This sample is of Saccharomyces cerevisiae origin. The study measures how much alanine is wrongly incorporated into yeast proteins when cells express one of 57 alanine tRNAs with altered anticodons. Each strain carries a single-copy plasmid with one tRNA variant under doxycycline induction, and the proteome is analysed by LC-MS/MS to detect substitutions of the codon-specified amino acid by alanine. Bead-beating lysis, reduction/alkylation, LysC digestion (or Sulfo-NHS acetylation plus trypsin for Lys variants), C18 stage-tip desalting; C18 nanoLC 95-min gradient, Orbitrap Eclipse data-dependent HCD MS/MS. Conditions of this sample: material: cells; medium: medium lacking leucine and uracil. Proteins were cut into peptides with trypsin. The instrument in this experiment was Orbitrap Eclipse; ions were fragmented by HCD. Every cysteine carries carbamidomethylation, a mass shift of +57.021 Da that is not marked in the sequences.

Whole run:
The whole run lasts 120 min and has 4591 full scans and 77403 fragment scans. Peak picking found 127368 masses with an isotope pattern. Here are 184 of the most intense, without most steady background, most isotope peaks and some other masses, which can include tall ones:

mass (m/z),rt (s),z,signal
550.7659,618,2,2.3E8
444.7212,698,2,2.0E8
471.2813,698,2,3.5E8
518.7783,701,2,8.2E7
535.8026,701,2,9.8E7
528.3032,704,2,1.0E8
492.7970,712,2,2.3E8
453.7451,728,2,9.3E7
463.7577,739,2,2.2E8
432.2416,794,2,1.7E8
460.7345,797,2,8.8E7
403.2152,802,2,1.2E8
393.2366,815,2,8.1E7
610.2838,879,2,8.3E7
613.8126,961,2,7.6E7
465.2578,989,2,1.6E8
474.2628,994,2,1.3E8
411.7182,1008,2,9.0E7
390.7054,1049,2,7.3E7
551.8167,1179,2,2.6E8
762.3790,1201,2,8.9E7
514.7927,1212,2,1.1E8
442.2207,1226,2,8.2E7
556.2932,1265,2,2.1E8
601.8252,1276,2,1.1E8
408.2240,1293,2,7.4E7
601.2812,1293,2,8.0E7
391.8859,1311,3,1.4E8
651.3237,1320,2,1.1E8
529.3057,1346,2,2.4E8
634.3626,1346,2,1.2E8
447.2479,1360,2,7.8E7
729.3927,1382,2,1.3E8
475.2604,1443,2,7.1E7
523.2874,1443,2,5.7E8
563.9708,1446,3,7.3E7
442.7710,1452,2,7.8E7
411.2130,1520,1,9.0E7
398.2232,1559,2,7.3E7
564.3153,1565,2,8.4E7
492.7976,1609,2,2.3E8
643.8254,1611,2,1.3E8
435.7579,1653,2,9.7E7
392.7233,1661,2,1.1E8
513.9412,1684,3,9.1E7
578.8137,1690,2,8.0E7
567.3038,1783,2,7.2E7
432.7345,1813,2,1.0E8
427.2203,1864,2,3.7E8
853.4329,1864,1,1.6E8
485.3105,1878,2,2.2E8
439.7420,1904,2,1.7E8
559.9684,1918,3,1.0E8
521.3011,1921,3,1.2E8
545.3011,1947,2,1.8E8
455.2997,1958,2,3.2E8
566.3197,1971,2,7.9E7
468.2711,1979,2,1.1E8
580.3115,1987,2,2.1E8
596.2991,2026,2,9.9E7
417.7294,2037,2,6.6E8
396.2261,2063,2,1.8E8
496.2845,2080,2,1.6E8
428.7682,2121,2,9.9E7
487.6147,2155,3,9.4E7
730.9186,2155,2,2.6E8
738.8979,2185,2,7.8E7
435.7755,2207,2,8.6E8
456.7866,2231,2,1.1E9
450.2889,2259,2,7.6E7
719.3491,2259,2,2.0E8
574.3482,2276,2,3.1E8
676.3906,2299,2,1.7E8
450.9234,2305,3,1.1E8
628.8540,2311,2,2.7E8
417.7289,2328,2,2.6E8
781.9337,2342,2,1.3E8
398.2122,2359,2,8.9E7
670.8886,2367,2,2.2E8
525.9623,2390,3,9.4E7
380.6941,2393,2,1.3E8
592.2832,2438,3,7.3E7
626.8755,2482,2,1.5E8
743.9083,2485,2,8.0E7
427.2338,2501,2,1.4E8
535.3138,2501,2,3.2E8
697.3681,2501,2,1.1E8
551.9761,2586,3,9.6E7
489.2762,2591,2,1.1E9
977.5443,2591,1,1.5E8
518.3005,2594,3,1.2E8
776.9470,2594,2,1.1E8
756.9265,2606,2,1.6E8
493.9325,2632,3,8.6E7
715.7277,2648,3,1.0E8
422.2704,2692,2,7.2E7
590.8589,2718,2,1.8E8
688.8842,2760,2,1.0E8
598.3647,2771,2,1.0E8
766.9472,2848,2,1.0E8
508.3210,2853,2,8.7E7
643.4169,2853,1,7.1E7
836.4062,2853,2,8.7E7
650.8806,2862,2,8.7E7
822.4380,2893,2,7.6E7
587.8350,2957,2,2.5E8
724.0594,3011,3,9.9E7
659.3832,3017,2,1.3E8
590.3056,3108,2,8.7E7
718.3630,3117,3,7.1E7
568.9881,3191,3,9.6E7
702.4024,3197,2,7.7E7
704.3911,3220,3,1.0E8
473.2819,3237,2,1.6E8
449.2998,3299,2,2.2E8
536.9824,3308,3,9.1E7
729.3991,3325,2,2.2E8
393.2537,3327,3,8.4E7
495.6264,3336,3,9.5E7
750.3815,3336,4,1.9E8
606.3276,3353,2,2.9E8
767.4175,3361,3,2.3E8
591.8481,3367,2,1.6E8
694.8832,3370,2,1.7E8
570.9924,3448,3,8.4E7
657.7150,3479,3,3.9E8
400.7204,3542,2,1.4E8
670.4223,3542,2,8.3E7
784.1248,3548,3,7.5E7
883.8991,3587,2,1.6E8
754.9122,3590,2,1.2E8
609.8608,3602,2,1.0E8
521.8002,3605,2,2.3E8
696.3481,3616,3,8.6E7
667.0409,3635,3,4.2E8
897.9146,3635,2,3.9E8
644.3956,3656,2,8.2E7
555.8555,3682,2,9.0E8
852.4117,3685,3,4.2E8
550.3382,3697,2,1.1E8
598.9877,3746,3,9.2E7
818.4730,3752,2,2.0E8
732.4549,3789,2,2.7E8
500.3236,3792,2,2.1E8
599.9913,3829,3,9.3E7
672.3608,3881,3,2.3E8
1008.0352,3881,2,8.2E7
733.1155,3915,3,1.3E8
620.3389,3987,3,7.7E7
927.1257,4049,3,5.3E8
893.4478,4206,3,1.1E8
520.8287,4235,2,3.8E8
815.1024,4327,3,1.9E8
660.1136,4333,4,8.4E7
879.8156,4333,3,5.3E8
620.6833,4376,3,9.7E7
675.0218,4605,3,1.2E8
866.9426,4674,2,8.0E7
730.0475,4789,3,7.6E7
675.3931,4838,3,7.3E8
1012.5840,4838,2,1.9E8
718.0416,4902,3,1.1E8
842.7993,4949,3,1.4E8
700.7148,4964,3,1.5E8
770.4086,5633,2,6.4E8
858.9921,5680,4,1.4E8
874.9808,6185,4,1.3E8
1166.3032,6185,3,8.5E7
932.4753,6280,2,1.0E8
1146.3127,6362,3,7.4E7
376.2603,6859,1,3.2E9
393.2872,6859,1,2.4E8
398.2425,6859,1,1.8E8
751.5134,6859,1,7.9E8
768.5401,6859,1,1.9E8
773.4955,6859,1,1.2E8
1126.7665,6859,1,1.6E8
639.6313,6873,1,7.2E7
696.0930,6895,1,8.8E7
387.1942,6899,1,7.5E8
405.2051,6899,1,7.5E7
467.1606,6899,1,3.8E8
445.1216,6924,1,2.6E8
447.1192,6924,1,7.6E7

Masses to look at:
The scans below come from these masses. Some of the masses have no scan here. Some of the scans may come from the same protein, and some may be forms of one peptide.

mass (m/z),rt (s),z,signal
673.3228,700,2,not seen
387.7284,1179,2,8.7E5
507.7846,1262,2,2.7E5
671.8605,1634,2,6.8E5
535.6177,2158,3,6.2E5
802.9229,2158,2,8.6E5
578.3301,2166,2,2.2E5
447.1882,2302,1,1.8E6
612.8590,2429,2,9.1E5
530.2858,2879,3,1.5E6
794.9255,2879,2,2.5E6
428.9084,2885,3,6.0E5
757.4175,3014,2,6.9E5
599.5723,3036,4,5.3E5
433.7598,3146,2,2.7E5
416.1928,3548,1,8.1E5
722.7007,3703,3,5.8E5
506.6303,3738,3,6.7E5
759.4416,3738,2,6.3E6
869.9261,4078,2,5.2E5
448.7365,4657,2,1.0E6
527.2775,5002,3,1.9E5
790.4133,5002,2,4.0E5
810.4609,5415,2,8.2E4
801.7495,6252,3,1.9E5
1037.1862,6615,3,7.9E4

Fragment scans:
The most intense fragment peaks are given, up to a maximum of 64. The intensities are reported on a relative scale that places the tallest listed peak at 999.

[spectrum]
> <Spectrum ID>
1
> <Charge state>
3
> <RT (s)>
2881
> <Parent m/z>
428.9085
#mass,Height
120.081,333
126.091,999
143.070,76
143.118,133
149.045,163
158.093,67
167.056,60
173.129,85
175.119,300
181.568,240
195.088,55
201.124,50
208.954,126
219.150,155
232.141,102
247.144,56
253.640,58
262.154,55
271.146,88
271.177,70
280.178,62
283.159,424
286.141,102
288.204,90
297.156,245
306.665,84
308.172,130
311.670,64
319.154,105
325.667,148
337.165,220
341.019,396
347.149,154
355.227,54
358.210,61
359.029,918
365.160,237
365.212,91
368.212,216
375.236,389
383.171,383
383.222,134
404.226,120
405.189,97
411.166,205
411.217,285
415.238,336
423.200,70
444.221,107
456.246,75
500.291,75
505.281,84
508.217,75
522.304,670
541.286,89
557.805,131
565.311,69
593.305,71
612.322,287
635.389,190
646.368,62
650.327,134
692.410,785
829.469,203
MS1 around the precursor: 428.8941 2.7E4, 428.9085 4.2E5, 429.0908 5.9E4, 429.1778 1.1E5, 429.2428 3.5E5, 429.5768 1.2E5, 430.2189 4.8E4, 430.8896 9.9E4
Identified fragments: 175.12 = y1 +R | 288.20 = y2 +I | 375.24 = y3 +S | 522.30 = y4 +F | 635.39 = y5 +L | 692.41 = y6 +G | 829.47 = y7 +H | 415.24 = y7++ | 500.29 = y8++ +K(+42.01) | 557.81 = y9++ +D | 286.14 = b2 +K(+42.01)D | 456.25 = b3 +K(+42.01) | 593.31 = b4 +H | 297.16 = b4++ | 650.33 = b5 +G | 325.67 = b5++ | 158.09 = y1-NH3 | 271.18 = y2-NH3 | 358.21 = y3-NH3 | 505.28 = y4-NH3 | 143.12 = a1 | 565.31 = a4 | 308.17 = int HGL | 423.20 = int DK(+42.01)H | 120.08 = Imm-F | 126.09 = Imm-K(ac)-NH3
ID: K(+42.01)DK(+42.01)HGLFSIR, 0.85; else (+42.01)-KDK(+42.01)HGLFSIR, 0.05
Same sequence; the site is what is uncertain.
Protein: E3 ubiquitin-protein ligase DMA2 (DMA2, P53924)

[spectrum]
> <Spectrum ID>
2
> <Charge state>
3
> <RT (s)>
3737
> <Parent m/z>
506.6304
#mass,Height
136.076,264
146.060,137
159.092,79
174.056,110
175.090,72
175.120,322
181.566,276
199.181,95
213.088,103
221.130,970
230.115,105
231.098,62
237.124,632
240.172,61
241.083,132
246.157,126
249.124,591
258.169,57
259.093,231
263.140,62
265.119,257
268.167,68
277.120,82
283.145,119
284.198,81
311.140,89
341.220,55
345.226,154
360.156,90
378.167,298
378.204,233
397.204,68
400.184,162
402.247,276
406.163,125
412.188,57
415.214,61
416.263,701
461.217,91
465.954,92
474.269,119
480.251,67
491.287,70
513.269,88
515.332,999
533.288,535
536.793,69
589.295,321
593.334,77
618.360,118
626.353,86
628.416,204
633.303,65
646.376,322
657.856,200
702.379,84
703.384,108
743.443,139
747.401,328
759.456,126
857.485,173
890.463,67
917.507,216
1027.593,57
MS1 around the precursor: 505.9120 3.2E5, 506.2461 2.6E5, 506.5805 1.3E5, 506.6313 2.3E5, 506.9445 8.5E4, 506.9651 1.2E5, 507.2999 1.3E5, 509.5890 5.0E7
Identified fragments: 175.12 = y1 +R | 246.16 = y2 +A | 416.26 = y3 +K(+42.01) | 515.33 = y4 +V | 258.17 = y4++ | 628.42 = y5 +L | 743.44 = y6 +D | 857.49 = y7 +N | 1027.59 = y8 +K(+42.01) | 265.12 = b2 +TY | 378.20 = b3 +L | 491.29 = b4 +L | 890.46 = b7 +K(+42.01)ND | 237.12 = a2 | 341.22 = int VK(+42.01)A | 400.18 = int K(+42.01)ND | 513.27 = int LK(+42.01)ND | 136.08 = Imm-Y
ID: TYLLK(+42.01)NDLVK(+42.01)AR, 0.90
Protein: 26S proteasome regulatory subunit RPN9 (RPN9, Q04062)

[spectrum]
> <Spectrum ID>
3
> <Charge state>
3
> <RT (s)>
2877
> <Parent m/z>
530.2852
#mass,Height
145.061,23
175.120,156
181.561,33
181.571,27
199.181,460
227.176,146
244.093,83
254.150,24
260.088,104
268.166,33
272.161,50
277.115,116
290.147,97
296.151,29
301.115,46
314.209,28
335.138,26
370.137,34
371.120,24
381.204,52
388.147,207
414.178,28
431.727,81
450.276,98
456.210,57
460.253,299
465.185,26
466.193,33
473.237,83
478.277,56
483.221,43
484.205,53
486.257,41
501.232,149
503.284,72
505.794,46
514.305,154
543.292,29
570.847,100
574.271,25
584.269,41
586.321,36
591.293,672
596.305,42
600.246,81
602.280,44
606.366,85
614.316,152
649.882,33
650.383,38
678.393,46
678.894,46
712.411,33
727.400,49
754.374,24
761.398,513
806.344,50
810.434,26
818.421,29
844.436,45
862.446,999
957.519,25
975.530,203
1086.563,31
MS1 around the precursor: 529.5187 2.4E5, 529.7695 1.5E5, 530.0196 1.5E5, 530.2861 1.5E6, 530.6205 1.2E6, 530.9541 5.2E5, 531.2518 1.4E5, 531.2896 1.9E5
Identified fragments: 175.12 = y1 +R | 290.15 = y2 +D | 460.25 = y3 +K(+42.01) | 591.29 = y4 +M | 296.15 = y4++ | 761.40 = y5 +K(+42.01) | 381.20 = y5++ | 862.45 = y6 +T | 431.73 = y6++ | 975.53 = y7 +I | 227.18 = b2 +II | 314.21 = b3 +S | 486.26 = b5 +GD | 614.32 = b6 +Q | 727.40 = b7 +I | 574.27 = y4-NH3 | 844.44 = y6-H2O | 957.52 = y7-H2O | 1086.56 = y8-NH3 | 543.29 = y8-H2O++ | 596.31 = b6-H2O | 810.43 = b8-H2O | 199.18 = a2 | 586.32 = a6 | 145.06 = int SG | 244.09 = int DQ | 254.15 = int TK(+42.01)-H2O | 260.09 = int SGD | 272.16 = int TK(+42.01) | 301.12 = int GDQ | 388.15 = int SGDQ
ID: IISGDQITK(+42.01)MK(+42.01)DR, 0.90
Protein: 26S proteasome regulatory subunit RPN9 (RPN9, Q04062)

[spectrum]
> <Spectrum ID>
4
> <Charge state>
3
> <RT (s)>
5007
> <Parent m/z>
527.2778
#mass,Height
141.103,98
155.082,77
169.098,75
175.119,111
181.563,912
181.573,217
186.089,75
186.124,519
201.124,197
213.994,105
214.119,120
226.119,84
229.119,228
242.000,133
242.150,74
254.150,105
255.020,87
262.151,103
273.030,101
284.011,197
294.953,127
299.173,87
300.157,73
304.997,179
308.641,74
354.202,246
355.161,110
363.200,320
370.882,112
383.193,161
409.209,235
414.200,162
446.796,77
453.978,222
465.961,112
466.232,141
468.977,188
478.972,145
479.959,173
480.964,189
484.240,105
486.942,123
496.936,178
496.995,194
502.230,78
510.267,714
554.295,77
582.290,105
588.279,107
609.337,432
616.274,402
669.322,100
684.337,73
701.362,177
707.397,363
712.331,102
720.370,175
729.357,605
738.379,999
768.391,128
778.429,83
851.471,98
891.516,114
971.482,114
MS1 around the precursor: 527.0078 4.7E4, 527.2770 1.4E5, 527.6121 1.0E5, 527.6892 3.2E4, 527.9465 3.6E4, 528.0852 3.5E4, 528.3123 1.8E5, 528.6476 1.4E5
Identified fragments: 175.12 = y1 +R | 262.15 = y2 +S | 363.20 = y3 +T | 510.27 = y4 +F | 609.34 = y5 +V | 738.38 = y6 +E | 851.47 = y7 +I | 502.23 = b4 | 616.27 = b5 +N | 729.36 = b6 +L | 971.48 = b8 +IE | 720.37 = y6-H2O | 712.33 = b6-NH3 | 588.28 = a5 | 701.36 = a6 | 355.16 = int PQE | 582.29 = int PQENL
ID: FPQENLIEVFTSR, 0.99
Protein: mRNA 3'-end-processing protein RNA14 (RNA14, P25298)

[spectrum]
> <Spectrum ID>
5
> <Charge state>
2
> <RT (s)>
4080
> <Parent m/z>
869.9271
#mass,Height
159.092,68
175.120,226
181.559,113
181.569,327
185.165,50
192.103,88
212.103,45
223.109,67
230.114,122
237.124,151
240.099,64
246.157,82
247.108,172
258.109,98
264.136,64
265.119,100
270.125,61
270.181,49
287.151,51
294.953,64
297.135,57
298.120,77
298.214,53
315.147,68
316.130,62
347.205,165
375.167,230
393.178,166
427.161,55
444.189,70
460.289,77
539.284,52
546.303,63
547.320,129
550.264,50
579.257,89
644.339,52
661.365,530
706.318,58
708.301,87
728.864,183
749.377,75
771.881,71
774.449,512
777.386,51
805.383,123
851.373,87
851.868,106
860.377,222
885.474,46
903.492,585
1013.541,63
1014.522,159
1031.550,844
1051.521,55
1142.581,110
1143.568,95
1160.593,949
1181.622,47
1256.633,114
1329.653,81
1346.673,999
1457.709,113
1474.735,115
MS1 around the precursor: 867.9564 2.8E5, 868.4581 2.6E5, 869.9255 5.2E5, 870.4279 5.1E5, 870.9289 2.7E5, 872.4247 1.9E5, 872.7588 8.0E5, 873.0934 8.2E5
Identified fragments: 175.12 = y1 +R | 246.16 = y2 +A | 347.21 = y3 +T | 460.29 = y4 +L | 547.32 = y5 +S | 661.37 = y6 +N | 774.45 = y7 +I | 903.49 = y8 +E | 1031.55 = y9 +Q | 1160.59 = y10 +E | 1346.67 = y11 +W | 1474.74 = y12 +Q | 265.12 = b2 +YT | 393.18 = b3 +Q | 579.26 = b4 +W | 708.30 = b5 +E | 644.34 = y6-NH3 | 885.47 = y8-H2O | 1013.54 = y9-H2O | 1014.52 = y9-NH3 | 1142.58 = y10-H2O | 1143.57 = y10-NH3 | 1329.65 = y11-NH3 | 1457.71 = y12-NH3 | 728.86 = y12-H2O++ | 247.11 = b2-H2O | 375.17 = b3-H2O | 237.12 = a2 | 212.10 = int TQ-H2O | 230.11 = int TQ | 240.10 = int EQ-H2O | 258.11 = int EQ | 287.15 = int QW-CO | 298.12 = int WE-H2O | 315.15 = int QW | 316.13 = int WE | 444.19 = int QWE | 159.09 = Imm-W
ID: YTQWEQEINSLTAR, 0.99
Protein: mRNA 3'-end-processing protein RNA14 (RNA14, P25298)

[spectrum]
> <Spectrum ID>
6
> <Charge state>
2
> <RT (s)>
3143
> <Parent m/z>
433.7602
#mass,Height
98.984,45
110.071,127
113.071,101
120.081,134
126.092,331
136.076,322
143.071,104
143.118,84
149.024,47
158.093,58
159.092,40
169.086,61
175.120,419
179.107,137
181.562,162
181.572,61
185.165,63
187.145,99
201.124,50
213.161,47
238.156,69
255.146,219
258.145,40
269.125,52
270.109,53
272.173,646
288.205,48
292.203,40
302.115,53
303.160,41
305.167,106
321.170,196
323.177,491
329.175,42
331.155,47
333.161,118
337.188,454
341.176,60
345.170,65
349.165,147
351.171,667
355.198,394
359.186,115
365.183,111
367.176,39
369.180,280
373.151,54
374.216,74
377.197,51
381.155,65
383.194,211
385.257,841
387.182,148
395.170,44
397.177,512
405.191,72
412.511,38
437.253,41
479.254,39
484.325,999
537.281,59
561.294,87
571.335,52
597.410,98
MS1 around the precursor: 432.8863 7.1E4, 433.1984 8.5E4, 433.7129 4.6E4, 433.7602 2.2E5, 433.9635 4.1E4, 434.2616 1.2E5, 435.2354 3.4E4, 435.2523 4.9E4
Identified fragments: 175.12 = y1 +R | 272.17 = y2 +P | 385.26 = y3 +I | 484.33 = y4 +V | 597.41 = y5 +I | 270.11 = b3 +(-17.03)-QGT | 383.19 = b4 +I | 158.09 = y1-NH3 | 255.15 = y2-NH3 | 365.18 = b4-H2O | 355.20 = a4
ID: (-17.03)-QGTIVIPR, 0.99
Protein: D-arabinose dehydrogenase [NAD(P)+] heavy chain (ARA1, P38115)

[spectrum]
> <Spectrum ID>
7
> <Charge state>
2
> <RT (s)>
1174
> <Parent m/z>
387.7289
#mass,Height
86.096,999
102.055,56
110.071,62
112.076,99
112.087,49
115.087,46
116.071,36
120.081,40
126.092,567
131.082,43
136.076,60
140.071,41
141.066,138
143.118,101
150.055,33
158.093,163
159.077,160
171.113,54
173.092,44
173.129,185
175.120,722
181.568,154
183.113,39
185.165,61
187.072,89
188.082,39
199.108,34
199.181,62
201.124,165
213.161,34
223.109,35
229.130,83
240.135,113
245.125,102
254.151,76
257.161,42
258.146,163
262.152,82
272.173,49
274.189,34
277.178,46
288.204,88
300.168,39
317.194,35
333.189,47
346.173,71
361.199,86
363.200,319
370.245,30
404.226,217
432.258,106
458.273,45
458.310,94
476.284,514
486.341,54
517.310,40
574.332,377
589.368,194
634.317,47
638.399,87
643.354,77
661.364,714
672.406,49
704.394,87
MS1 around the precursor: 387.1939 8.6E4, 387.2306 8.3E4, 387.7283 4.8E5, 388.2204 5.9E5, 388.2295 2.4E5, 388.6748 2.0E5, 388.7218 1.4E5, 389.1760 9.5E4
Identified fragments: 175.12 = y1 +R | 317.19 = y3 +AA | 404.23 = y4 +S | 517.31 = y5 +L | 574.33 = y6 +G | 661.36 = y7 +S | 201.12 = b2 +IS | 258.15 = b3 +G | 158.09 = y1-NH3 | 229.13 = y2-NH3 | 300.17 = y3-NH3 | 643.35 = y7-H2O | 183.11 = b2-H2O | 240.14 = b3-H2O | 173.13 = a2 | 131.08 = int SA-CO | 141.07 = int SA-H2O | 143.12 = int GL-CO | 159.08 = int SA | 171.11 = int GL | 86.10 = Imm-L/I | 112.09 = Imm-R-NH3
ID: ISGLSAAR, 0.99
Protein: mRNA 3'-end-processing protein RNA14 (RNA14, P25298)
Another precursor seems to contribute: ADIITSR (2+, m/z 388.22): 187.07 = b2 | 262.15 = y2 | 363.20 = y3 | 476.28 = y4 | 589.37 = y5 | 704.39 = y6

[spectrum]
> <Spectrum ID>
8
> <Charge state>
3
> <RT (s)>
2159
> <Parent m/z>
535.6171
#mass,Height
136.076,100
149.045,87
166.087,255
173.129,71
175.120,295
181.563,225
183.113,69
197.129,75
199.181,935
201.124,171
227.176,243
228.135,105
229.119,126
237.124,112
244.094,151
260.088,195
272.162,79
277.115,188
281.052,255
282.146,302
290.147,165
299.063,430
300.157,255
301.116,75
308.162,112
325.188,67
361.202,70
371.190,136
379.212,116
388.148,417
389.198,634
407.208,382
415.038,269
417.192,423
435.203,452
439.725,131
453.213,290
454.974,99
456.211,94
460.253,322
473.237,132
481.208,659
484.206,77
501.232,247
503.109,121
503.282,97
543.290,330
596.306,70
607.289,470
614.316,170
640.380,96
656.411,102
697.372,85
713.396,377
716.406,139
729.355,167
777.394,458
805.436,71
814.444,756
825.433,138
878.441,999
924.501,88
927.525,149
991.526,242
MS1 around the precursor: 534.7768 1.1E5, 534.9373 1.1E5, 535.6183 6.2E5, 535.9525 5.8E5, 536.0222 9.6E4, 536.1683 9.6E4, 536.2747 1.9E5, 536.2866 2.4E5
Relative to scan 3, this peptide measures about 16.00 Da heavier. Shared peaks include scan 3's b2, b6, y1, y2 and y3. Moved by the same mass, divided by the ion's charge: scan 3's y4 to 607.29, y5 to 777.39, y5++ to 389.20, y6 to 878.44, y6++ to 439.73.
Identified fragments: 175.12 = y1 +R | 290.15 = y2 +D | 460.25 = y3 +K(+42.01) | 607.29 = y4 +M(+15.99) | 777.39 = y5 +K(+42.01) | 389.20 = y5++ | 878.44 = y6 +T | 439.73 = y6++ | 991.53 = y7 +I | 227.18 = b2 +II | 614.32 = b6 | 543.29 = y4-CH4SO | 713.40 = y5-CH4SO | 814.44 = y6-CH4SO | 927.53 = y7-CH4SO | 596.31 = b6-H2O | 199.18 = a2 | 260.09 = int SGD | 301.12 = int GDQ | 388.15 = int SGDQ
ID: IISGDQITK(+42.01)M(+15.99)K(+42.01)DR, 0.90
Protein: 26S proteasome regulatory subunit RPN9 (RPN9, Q04062)

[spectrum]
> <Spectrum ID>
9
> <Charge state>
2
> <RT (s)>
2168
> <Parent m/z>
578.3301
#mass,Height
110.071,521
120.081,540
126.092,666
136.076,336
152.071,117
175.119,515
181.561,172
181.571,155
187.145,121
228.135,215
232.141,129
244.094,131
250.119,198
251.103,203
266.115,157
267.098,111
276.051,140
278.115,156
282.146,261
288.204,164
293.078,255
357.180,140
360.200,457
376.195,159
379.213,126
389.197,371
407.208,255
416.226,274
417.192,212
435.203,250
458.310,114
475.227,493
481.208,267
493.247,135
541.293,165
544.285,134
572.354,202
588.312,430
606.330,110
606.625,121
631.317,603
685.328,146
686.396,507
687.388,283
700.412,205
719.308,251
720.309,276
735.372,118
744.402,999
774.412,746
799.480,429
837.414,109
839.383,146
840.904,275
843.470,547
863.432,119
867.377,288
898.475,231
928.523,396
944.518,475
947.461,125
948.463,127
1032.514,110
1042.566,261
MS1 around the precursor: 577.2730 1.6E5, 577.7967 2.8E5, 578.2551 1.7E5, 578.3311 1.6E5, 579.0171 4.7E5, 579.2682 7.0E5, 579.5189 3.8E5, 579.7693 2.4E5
Identified fragments: 175.12 = y1 +R | 288.20 = y2 +L | 458.31 = y3 +K(+42.01) | 572.35 = y4 +N | 686.40 = y5 +N | 799.48 = y6 +L | 928.52 = y7 +E | 1042.57 = y8 +N | 228.14 = b2 +IN | 357.18 = b3 +E | 126.09 = Imm-K(ac)-NH3
ID: INELNNK(+42.01)LR, 0.99
Protein: Guanine nucleotide-binding protein subunit gamma (STE18, P18852)

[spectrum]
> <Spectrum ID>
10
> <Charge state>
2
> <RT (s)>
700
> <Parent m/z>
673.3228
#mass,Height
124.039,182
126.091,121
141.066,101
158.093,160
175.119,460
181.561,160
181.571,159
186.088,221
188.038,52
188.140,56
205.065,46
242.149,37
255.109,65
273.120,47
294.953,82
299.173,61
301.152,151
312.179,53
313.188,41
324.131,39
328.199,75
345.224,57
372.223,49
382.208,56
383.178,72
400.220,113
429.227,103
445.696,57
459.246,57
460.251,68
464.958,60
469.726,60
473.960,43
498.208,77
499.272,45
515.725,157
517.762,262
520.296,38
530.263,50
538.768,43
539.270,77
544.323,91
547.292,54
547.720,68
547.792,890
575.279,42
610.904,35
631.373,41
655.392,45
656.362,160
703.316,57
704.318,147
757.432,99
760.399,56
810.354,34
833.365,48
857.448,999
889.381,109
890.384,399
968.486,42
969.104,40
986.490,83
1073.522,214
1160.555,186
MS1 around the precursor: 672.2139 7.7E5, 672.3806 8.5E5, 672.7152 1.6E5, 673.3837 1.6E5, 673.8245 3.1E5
Identified fragments: 175.12 = y1 +R | 345.22 = y2 +K(+42.01) | 544.32 = y4 +AQ | 760.40 = y6 +SE | 857.45 = y7 +P | 429.23 = y7++ | 986.49 = y8 +E | 1073.52 = y9 +S | 1160.56 = y10 +S | 186.09 = b2 +NA | 273.12 = b3 +S | 328.20 = y2-NH3 | 968.49 = y8-H2O | 255.11 = b3-H2O | 158.09 = a2 | 126.09 = Imm-K(ac)-NH3
ID: NASSEPSEAQK(+42.01)R, 0.99
Protein: Mitochondrial outer membrane protein OM45 (OM45, P16547)

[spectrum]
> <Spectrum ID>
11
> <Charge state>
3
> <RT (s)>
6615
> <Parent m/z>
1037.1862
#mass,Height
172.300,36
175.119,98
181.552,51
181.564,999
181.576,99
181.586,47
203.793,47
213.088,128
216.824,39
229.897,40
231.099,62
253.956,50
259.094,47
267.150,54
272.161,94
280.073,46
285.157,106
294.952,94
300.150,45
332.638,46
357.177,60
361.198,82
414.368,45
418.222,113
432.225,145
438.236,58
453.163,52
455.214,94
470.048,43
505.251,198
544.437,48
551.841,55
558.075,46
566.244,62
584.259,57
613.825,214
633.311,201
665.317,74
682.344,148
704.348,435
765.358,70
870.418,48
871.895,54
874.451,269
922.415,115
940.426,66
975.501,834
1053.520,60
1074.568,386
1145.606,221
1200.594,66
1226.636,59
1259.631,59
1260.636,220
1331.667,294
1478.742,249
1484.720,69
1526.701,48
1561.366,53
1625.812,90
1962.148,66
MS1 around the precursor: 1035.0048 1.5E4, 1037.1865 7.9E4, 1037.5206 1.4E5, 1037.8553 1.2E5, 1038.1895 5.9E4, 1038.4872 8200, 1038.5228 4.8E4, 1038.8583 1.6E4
Identified fragments: none
ID: no peptide assigned

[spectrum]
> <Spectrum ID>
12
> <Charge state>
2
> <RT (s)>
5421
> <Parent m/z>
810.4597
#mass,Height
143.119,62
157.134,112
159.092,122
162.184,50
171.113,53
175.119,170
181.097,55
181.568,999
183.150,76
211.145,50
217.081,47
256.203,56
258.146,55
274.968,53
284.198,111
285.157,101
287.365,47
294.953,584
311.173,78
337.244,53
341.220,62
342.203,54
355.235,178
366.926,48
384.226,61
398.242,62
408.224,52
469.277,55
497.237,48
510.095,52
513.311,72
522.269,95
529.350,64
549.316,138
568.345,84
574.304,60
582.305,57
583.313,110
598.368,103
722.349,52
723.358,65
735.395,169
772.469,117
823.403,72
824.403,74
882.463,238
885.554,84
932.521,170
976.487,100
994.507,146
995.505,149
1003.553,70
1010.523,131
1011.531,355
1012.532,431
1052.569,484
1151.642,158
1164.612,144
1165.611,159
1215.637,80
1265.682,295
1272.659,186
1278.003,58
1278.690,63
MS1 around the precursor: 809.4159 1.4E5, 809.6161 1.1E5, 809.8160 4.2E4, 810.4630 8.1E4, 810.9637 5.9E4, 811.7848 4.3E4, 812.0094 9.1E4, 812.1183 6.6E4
Identified fragments: none
ID: unidentified

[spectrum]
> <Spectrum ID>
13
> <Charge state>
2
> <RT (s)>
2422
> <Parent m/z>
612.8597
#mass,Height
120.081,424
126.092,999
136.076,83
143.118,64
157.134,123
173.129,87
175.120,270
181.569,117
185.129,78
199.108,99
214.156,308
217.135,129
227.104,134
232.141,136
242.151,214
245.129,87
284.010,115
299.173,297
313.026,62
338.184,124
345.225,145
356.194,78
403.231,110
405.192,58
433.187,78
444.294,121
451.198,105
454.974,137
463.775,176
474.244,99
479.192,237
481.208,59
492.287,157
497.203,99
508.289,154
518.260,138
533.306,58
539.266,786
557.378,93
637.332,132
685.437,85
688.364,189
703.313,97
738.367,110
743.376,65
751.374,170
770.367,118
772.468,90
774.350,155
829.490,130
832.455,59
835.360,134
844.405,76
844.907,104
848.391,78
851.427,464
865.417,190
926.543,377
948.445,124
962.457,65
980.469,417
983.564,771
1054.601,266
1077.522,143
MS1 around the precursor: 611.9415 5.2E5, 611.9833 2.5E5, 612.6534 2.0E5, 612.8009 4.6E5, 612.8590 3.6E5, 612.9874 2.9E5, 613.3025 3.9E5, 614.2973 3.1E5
Identified fragments: 175.12 = y1 +R | 232.14 = y2 +G | 345.23 = y3 +I | 444.29 = y4 +V | 557.38 = y5 +L | 685.44 = y6 +Q | 772.47 = y7 +S | 829.49 = y8 +G | 926.54 = y9 +P | 463.78 = y9++ | 983.56 = y10 +G | 492.29 = y10++ | 1054.60 = y11 +A | 242.15 = b2 +K(+42.01)A | 299.17 = b3 +G | 143.12 = a1 | 214.16 = a2 | 126.09 = Imm-K(ac)-NH3
ID: K(+42.01)AGPGSQLVIGR, 0.98
Protein: E3 ubiquitin-protein ligase DMA2 (DMA2, P53924)

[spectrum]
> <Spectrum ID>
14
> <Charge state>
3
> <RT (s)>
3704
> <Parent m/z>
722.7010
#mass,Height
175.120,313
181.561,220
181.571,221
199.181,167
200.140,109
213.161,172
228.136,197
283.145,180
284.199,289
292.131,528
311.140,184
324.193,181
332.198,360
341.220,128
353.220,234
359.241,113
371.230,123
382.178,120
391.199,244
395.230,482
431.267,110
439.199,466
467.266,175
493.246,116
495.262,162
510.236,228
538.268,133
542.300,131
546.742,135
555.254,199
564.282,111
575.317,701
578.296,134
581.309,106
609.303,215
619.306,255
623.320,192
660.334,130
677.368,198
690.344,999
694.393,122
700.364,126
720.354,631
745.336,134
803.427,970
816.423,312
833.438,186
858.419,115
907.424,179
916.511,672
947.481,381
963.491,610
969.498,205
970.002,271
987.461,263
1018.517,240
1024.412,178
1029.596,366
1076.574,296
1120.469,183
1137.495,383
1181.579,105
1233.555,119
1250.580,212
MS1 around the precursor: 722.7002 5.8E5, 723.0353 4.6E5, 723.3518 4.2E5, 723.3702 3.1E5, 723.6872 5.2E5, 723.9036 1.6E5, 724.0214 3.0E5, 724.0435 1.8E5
Identified fragments: 175.12 = y1 +R | 359.24 = y3 +IA | 575.32 = y5 +SE | 690.34 = y6 +D | 803.43 = y7 +I | 916.51 = y8 +L | 1029.60 = y9 +L | 969.50 = y18++ | 1024.41 = b10 | 1137.50 = b11 +I | 1250.58 = b12 +L | 677.37 = y13-H2O++ | 1120.47 = b11-NH3 | 1233.56 = b12-NH3 | 284.20 = int GIL | 510.24 = int SK(+42.01)DH | 970.00 = y18++ 13C
ID: NNGSK(+42.01)DHGDGILLIDSEIAR, 0.90
Protein: 26S proteasome regulatory subunit RPN9 (RPN9, Q04062)
Another precursor seems to contribute: YM(+15.99)HSPLLEYANLTSEEVR (3+, m/z 723.35): 619.31 = y5 | 720.35 = y6 | 745.34 = b6 | 833.44 = y7 | 858.42 = b7 | 947.48 = y8 | 987.46 = b8 | 1018.52 = y9 | 1181.58 = y10

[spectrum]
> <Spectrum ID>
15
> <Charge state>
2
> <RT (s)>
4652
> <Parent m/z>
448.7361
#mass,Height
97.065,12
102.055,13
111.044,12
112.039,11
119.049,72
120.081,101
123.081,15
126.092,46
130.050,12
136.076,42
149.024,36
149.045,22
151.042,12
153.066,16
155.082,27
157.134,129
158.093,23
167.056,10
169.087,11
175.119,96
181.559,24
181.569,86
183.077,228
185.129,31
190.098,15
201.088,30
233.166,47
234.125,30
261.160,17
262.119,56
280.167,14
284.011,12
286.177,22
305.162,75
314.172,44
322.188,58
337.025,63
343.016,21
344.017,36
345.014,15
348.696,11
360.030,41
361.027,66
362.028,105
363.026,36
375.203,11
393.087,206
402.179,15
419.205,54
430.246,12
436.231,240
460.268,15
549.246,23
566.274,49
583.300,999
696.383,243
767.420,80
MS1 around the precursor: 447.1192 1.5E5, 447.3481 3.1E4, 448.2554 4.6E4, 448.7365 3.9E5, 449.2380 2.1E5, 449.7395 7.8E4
Identified fragments: 175.12 = y1 +R | 322.19 = y2 +F | 436.23 = y3 +N | 583.30 = y4 +F | 696.38 = y5 +L | 348.70 = y5++ | 767.42 = y6 +A | 130.05 = b1 +(+42.01)-S | 201.09 = b2 +A | 314.17 = b3 +L | 158.09 = y1-NH3 | 305.16 = y2-NH3 | 419.21 = y3-NH3 | 566.27 = y4-NH3 | 183.08 = b2-H2O | 102.06 = a1 | 286.18 = a3 | 157.13 = int AL-CO | 185.13 = int AL | 233.17 = int LF-CO | 234.13 = int FN-CO | 261.16 = int LF | 262.12 = int FN | 375.20 = int LFN | 120.08 = Imm-F
ID: (+42.01)-SALFNFR, 0.99
Protein: Protein Kish (KSH1, Q8TGJ3)

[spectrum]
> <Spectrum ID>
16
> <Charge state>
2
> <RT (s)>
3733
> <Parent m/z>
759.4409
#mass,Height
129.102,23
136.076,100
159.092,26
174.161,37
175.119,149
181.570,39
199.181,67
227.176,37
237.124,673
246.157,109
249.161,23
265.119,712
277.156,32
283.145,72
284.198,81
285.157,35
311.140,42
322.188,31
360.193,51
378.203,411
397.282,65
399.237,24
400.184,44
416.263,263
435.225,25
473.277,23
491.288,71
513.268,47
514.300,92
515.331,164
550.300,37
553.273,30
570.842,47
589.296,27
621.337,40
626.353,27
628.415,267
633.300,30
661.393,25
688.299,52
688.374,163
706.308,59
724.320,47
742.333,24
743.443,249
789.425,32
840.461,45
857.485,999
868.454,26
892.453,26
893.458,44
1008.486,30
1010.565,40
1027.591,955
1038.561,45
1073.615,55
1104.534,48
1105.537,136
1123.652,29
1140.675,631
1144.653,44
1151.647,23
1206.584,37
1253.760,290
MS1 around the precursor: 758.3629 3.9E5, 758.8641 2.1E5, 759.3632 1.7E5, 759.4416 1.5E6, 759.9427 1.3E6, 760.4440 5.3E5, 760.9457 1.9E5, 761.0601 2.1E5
The same neutral mass as scan 2, at another charge and at about the same time. Shared peaks include scan 2's y1, y2, y3, y4, y5, y6, y7 and y8.
Identified fragments: 175.12 = y1 +R | 246.16 = y2 +A | 416.26 = y3 +K(+42.01) | 515.33 = y4 +V | 628.42 = y5 +L | 743.44 = y6 +D | 857.49 = y7 +N | 1027.59 = y8 +K(+42.01) | 514.30 = y8++ | 1140.68 = y9 +L | 570.84 = y9++ | 1253.76 = y10 +L | 265.12 = b2 +TY | 378.20 = b3 +L | 491.29 = b4 +L | 661.39 = b5 +K(+42.01) | 399.24 = y3-NH3 | 840.46 = y7-NH3 | 1010.57 = y8-NH3 | 1123.65 = y9-NH3 | 360.19 = b3-H2O | 473.28 = b4-H2O | 237.12 = a2 | 199.18 = int LL-CO | 227.18 = int LL | 249.16 = int YL-CO | 277.16 = int YL | 284.20 = int LK(+42.01) | 285.16 = int K(+42.01)N | 397.28 = int LLK(+42.01) | 400.18 = int K(+42.01)ND | 513.27 = int LK(+42.01)ND | 136.08 = Imm-Y
ID: TYLLK(+42.01)NDLVK(+42.01)AR, 0.90
Protein: 26S proteasome regulatory subunit RPN9 (RPN9, Q04062)

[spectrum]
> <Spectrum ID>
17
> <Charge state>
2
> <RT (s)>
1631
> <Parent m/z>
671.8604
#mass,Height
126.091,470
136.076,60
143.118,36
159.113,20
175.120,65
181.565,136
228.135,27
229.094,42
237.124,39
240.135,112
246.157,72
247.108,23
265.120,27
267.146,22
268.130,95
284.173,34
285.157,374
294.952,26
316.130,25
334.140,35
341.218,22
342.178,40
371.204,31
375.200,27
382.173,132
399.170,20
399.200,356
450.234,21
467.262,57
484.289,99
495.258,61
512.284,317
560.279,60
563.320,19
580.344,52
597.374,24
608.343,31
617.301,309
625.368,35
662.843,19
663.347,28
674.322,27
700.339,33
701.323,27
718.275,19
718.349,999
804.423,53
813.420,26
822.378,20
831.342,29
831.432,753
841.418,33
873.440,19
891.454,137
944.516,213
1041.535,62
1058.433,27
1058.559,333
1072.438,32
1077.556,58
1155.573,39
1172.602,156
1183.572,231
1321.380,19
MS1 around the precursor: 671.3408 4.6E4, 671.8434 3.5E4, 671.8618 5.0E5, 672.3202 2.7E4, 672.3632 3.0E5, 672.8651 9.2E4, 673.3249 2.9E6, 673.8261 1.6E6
Identified fragments: 175.12 = y1 +R | 246.16 = y2 +A | 375.20 = y3 +E | 560.28 = y5 +GQ | 617.30 = y6 +G | 718.35 = y7 +T | 831.43 = y8 +I | 944.52 = y9 +L | 1058.56 = y10 +N | 1172.60 = y11 +N | 285.16 = b2 +K(+42.01)N | 399.20 = b3 +N | 512.28 = b4 +L | 625.37 = b5 +I | 700.34 = y7-H2O | 701.32 = y7-NH3 | 813.42 = y8-H2O | 1041.54 = y10-NH3 | 1155.57 = y11-NH3 | 267.15 = b2-H2O | 268.13 = b2-NH3 | 382.17 = b3-NH3 | 495.26 = b4-NH3 | 608.34 = b5-NH3 | 143.12 = a1 | 371.20 = a3 | 484.29 = a4 | 597.37 = a5 | 663.35 = p-NH3++ | 228.14 = int NL | 229.09 = int NN | 341.22 = int NLI | 342.18 = int NNL | 126.09 = Imm-K(ac)-NH3
ID: K(+42.01)NNLITGGQEAR, 0.99
Protein: mRNA 3'-end-processing protein RNA14 (RNA14, P25298)

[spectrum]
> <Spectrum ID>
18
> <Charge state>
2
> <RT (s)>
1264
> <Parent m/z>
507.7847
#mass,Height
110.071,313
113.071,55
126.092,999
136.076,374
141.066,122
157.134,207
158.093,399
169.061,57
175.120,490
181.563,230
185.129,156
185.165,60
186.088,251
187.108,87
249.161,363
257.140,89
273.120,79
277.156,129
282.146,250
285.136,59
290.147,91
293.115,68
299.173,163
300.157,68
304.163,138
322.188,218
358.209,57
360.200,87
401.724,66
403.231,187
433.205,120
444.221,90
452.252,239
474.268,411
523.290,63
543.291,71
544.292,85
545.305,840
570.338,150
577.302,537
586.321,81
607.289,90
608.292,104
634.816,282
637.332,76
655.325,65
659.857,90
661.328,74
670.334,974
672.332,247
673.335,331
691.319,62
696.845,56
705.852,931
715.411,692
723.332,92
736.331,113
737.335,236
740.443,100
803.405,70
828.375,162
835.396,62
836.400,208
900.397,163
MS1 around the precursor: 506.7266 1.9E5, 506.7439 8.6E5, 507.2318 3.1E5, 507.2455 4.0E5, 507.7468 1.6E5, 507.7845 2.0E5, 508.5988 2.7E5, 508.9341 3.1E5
Identified fragments: 175.12 = y1 +R | 290.15 = y2 +D | 403.23 = y3 +L | 474.27 = y4 +A | 545.31 = y5 +A | 715.41 = y6 +K(+42.01) | 358.21 = y6++ | 300.16 = b2 +EK(+42.01) | 158.09 = y1-NH3 | 273.12 = y2-NH3 | 282.15 = b2-H2O | 452.25 = b3-H2O | 523.29 = b4-H2O | 126.09 = Imm-K(ac)-NH3
ID: EK(+42.01)K(+42.01)AALDR, 0.90
Protein: Mitochondrial outer membrane protein OM45 (OM45, P16547)

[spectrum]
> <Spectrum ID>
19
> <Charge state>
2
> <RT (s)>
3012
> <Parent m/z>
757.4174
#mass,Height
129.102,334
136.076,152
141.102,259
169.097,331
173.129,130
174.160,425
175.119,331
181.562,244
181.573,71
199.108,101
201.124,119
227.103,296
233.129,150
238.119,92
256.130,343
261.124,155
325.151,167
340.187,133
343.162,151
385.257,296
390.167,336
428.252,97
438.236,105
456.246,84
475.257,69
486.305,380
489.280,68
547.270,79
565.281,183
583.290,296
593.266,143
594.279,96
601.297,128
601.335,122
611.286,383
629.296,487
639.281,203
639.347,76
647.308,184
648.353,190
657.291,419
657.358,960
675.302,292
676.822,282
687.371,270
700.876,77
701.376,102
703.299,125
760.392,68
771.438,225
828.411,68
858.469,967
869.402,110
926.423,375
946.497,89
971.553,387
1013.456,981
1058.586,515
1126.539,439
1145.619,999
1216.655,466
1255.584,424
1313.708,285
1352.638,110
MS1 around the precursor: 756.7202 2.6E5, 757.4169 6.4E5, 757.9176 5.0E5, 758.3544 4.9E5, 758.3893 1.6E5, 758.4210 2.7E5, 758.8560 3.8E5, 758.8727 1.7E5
Identified fragments: 175.12 = y1 +R | 385.26 = y3 +PL | 486.31 = y4 +T | 601.34 = y5 +D | 771.44 = y6 +K(+42.01) | 858.47 = y7 +S | 971.55 = y8 +L | 1058.59 = y9 +S | 1145.62 = y10 +S | 1216.66 = y11 +A | 1313.71 = y12 +P | 657.36 = y12++ | 700.88 = y13++ +S | 201.12 = b2 +LS | 456.25 = b5 +PAS | 648.35 = y12-H2O++ | 438.24 = b5-H2O | 173.13 = a2 | 428.25 = a5 | 141.10 = int PA-CO | 169.10 = int PA | 199.11 = int TP | 238.12 = int SPA-H2O | 256.13 = int SPA | 343.16 = int SPAS | 701.38 = y13++ 13C
ID: LSPASSLSK(+42.01)DTPLR, 0.99
Protein: E3 ubiquitin-protein ligase DMA2 (DMA2, P53924)
Another precursor seems to contribute: YPEISGLYSSEDR (2+, m/z 758.35): 261.12 = b2 | 390.17 = b3 | 647.31 = b6 | 760.39 = b7 | 869.40 = y7 | 926.42 = y8 | 1013.46 = y9 | 1126.54 = y10 | 1255.58 = y11 | 1352.64 = y12

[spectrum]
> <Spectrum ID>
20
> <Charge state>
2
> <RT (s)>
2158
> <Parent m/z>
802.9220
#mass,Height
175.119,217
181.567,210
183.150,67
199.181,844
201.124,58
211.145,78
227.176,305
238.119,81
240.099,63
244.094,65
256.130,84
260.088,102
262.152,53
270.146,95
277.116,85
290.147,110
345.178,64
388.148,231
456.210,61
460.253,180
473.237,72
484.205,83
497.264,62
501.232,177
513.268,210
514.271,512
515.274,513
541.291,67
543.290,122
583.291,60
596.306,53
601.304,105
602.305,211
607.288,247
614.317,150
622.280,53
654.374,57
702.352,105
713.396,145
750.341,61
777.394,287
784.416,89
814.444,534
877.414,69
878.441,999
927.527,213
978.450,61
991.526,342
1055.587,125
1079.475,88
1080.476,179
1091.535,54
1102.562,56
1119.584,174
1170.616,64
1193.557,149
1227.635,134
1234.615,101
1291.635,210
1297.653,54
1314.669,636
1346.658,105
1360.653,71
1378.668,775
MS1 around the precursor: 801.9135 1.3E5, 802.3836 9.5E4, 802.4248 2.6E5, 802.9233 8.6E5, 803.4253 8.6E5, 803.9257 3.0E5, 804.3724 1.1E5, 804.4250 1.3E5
Same neutral mass as scan 8, at another charge and at about the same time. Shared peaks include scan 8's b6, y1, y2, y3, y4, y5, y6 and y7.
Identified fragments: 175.12 = y1 +R | 290.15 = y2 +D | 460.25 = y3 +K(+42.01) | 607.29 = y4 +M(+15.99) | 777.39 = y5 +K(+42.01) | 878.44 = y6 +T | 991.53 = y7 +I | 1119.58 = y8 +Q | 1234.62 = y9 +D | 1291.64 = y10 +G | 1378.67 = y11 +S | 227.18 = b2 +II | 614.32 = b6 | 543.29 = y4-CH4SO | 713.40 = y5-CH4SO | 814.44 = y6-CH4SO | 927.53 = y7-CH4SO | 1055.59 = y8-CH4SO | 1102.56 = y8-NH3 | 1170.62 = y9-CH4SO | 1227.64 = y10-CH4SO | 1314.67 = y11-CH4SO | 1360.65 = y11-H2O | 596.31 = b6-H2O | 199.18 = a2 | 201.12 = int IS | 244.09 = int DQ | 260.09 = int SGD | 388.15 = int SGDQ
ID: IISGDQITK(+42.01)M(+15.99)K(+42.01)DR, 0.90
Protein: 26S proteasome regulatory subunit RPN9 (RPN9, Q04062)

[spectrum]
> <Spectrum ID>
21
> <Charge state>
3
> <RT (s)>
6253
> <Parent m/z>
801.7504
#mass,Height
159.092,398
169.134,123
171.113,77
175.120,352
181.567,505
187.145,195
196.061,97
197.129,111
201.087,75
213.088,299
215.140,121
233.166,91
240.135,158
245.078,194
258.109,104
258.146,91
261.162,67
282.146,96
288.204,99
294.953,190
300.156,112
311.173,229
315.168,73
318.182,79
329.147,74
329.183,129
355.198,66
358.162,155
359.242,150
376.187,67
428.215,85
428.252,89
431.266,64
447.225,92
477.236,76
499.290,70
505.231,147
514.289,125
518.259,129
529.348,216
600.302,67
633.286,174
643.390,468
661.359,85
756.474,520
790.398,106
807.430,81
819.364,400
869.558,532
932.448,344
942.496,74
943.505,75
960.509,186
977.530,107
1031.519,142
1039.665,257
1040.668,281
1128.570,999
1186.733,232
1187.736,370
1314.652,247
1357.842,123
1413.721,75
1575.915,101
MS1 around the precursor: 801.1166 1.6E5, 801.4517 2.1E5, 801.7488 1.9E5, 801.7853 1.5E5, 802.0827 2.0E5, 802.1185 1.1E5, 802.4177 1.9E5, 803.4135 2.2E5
Identified fragments: 175.12 = y1 +R | 518.26 = y4 +EVD | 633.29 = y5 +D | 819.36 = y6 +W | 932.45 = y7 +L | 1031.52 = y8 +V | 1128.57 = y9 +P | 1314.65 = y10 +W | 1413.72 = y11 +V | 245.08 = b2 +ED | 358.16 = b3 +L | 505.23 = b4 +F | 600.30 = b5-H2O | 477.24 = a4 | 376.19 = int DLF | 159.09 = Imm-W
ID: EDLFITTK(+42.01)VWPVLWDEVDR, 0.99
Protein: D-arabinose dehydrogenase [NAD(P)+] heavy chain (ARA1, P38115)

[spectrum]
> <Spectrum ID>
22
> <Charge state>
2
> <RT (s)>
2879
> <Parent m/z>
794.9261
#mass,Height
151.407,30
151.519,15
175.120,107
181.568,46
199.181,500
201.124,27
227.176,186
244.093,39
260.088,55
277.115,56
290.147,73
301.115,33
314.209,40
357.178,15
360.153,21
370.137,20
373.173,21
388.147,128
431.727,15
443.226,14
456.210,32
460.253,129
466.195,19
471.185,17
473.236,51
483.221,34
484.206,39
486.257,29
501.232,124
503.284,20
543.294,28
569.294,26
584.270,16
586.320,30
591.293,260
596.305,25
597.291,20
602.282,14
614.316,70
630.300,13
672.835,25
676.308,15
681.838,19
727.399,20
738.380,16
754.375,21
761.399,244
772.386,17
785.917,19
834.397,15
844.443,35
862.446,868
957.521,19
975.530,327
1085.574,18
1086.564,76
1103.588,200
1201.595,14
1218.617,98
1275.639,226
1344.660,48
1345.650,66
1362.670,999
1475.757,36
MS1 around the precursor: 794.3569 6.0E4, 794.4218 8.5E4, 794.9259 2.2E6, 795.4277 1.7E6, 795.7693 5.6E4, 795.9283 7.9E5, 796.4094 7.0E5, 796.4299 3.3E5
The same neutral mass as scan 3, at another charge and at about the same time. The peaks in common include that scan's y1, y2, y3, y4, y5, y6, y6++ and y7.
Identified fragments: 175.12 = y1 +R | 290.15 = y2 +D | 460.25 = y3 +K(+42.01) | 591.29 = y4 +M | 761.40 = y5 +K(+42.01) | 862.45 = y6 +T | 431.73 = y6++ | 975.53 = y7 +I | 1103.59 = y8 +Q | 1218.62 = y9 +D | 1275.64 = y10 +G | 1362.67 = y11 +S | 681.84 = y11++ | 1475.76 = y12 +I | 738.38 = y12++ | 227.18 = b2 +II | 314.21 = b3 +S | 486.26 = b5 +GD | 614.32 = b6 +Q | 727.40 = b7 +I | 443.23 = y3-NH3 | 844.44 = y6-H2O | 957.52 = y7-H2O | 1085.57 = y8-H2O | 1086.56 = y8-NH3 | 543.29 = y8-H2O++ | 1201.60 = y9-NH3 | 1344.66 = y11-H2O | 1345.65 = y11-NH3 | 672.84 = y11-H2O++ | 596.31 = b6-H2O | 597.29 = b6-NH3 | 199.18 = a2 | 586.32 = a6 | 785.92 = p-H2O++ | 201.12 = int IS | 244.09 = int DQ | 260.09 = int SGD | 301.12 = int GDQ | 357.18 = int DQI | 373.17 = int ISGD | 388.15 = int SGDQ
ID: IISGDQITK(+42.01)MK(+42.01)DR, 0.90
Protein: 26S proteasome regulatory subunit RPN9 (RPN9, Q04062)

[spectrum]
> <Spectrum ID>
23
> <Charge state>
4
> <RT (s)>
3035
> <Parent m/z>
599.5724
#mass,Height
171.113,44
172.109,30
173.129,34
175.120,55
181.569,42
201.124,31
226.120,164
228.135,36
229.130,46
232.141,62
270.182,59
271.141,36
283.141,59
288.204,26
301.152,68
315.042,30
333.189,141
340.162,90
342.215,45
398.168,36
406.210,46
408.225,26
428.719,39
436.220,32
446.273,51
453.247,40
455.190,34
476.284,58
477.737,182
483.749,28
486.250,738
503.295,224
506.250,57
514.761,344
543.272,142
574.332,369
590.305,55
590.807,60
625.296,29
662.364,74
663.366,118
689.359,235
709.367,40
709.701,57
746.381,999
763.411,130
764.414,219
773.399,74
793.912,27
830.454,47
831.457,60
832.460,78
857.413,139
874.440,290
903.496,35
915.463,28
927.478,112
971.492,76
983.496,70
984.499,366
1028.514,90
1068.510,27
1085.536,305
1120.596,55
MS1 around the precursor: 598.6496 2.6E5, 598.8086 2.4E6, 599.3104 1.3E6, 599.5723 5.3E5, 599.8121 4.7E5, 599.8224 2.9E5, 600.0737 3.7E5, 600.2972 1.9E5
Identified fragments: 175.12 = y1 +R | 288.20 = y2 +L | 773.40 = y6 | 1120.60 = y9 +PHL | 793.91 = y13++ | 709.37 = y18+++ | 270.18 = b2 +VK(+42.01) | 709.70 = y18+++ 13C
ID: VK(+42.01)PTVNQVETHPHLPQMELR, 0.90
Protein: D-arabinose dehydrogenase [NAD(P)+] heavy chain (ARA1, P38115)

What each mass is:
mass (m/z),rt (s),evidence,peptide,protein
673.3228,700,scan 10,NASSEPSEAQK(+42.01)R,OM45
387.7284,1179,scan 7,ISGLSAAR,RNA14
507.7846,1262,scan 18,EK(+42.01)K(+42.01)AALDR,OM45
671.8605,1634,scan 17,K(+42.01)NNLITGGQEAR,RNA14
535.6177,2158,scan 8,IISGDQITK(+42.01)M(+15.99)K(+42.01)DR,RPN9
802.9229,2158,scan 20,IISGDQITK(+42.01)M(+15.99)K(+42.01)DR,RPN9
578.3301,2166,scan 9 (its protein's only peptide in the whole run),INELNNK(+42.01)LR,STE18 (rests on one peptide)
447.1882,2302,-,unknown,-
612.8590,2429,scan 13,K(+42.01)AGPGSQLVIGR,DMA2
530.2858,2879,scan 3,IISGDQITK(+42.01)MK(+42.01)DR,RPN9
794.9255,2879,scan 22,IISGDQITK(+42.01)MK(+42.01)DR,RPN9
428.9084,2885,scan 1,K(+42.01)DK(+42.01)HGLFSIR (site uncertain),DMA2
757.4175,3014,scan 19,LSPASSLSK(+42.01)DTPLR,DMA2
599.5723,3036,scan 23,VK(+42.01)PTVNQVETHPHLPQMELR,ARA1
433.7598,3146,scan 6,(-17.03)-QGTIVIPR,ARA1
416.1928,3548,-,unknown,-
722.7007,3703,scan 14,NNGSK(+42.01)DHGDGILLIDSEIAR,RPN9
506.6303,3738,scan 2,TYLLK(+42.01)NDLVK(+42.01)AR,RPN9
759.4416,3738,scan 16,TYLLK(+42.01)NDLVK(+42.01)AR,RPN9
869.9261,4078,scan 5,YTQWEQEINSLTAR,RNA14
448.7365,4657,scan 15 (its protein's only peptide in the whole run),(+42.01)-SALFNFR,KSH1 (rests on one peptide)
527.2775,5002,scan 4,FPQENLIEVFTSR,RNA14
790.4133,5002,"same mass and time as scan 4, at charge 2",FPQENLIEVFTSR,RNA14
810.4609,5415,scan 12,unknown,-
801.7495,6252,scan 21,EDLFITTK(+42.01)VWPVLWDEVDR,ARA1
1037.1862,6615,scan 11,unknown,-

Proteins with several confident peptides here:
- Scans 1, 13 and 19: 3 peptides of E3 ubiquitin-protein ligase DMA2 (DMA2, P53924). These scans cover residues 256-265, 288-299 and 358-371 of its 522 residues.
- Scans 2, 3, 8, 14, 16, 20 and 22: 3 peptides of 26S proteasome regulatory subunit RPN9 (RPN9, Q04062). These scans cover residues 116-147 and 357-369 of its 393 residues.
- Scans 4, 5, 7 and 17: 4 peptides of mRNA 3'-end-processing protein RNA14 (RNA14, P25298). These scans cover residues 125-136, 208-221, 426-433 and 550-562 of its 677 residues.
- Scans 6, 21 and 23: 3 peptides of D-arabinose dehydrogenase [NAD(P)+] heavy chain (ARA1, P38115). These scans cover residues 93-111, 208-227 and 278-285 of its 344 residues.
- Scans 10 and 18: 2 peptides of Mitochondrial outer membrane protein OM45 (OM45, P16547). These scans cover residues 161-168 and 241-252 of its 393 residues.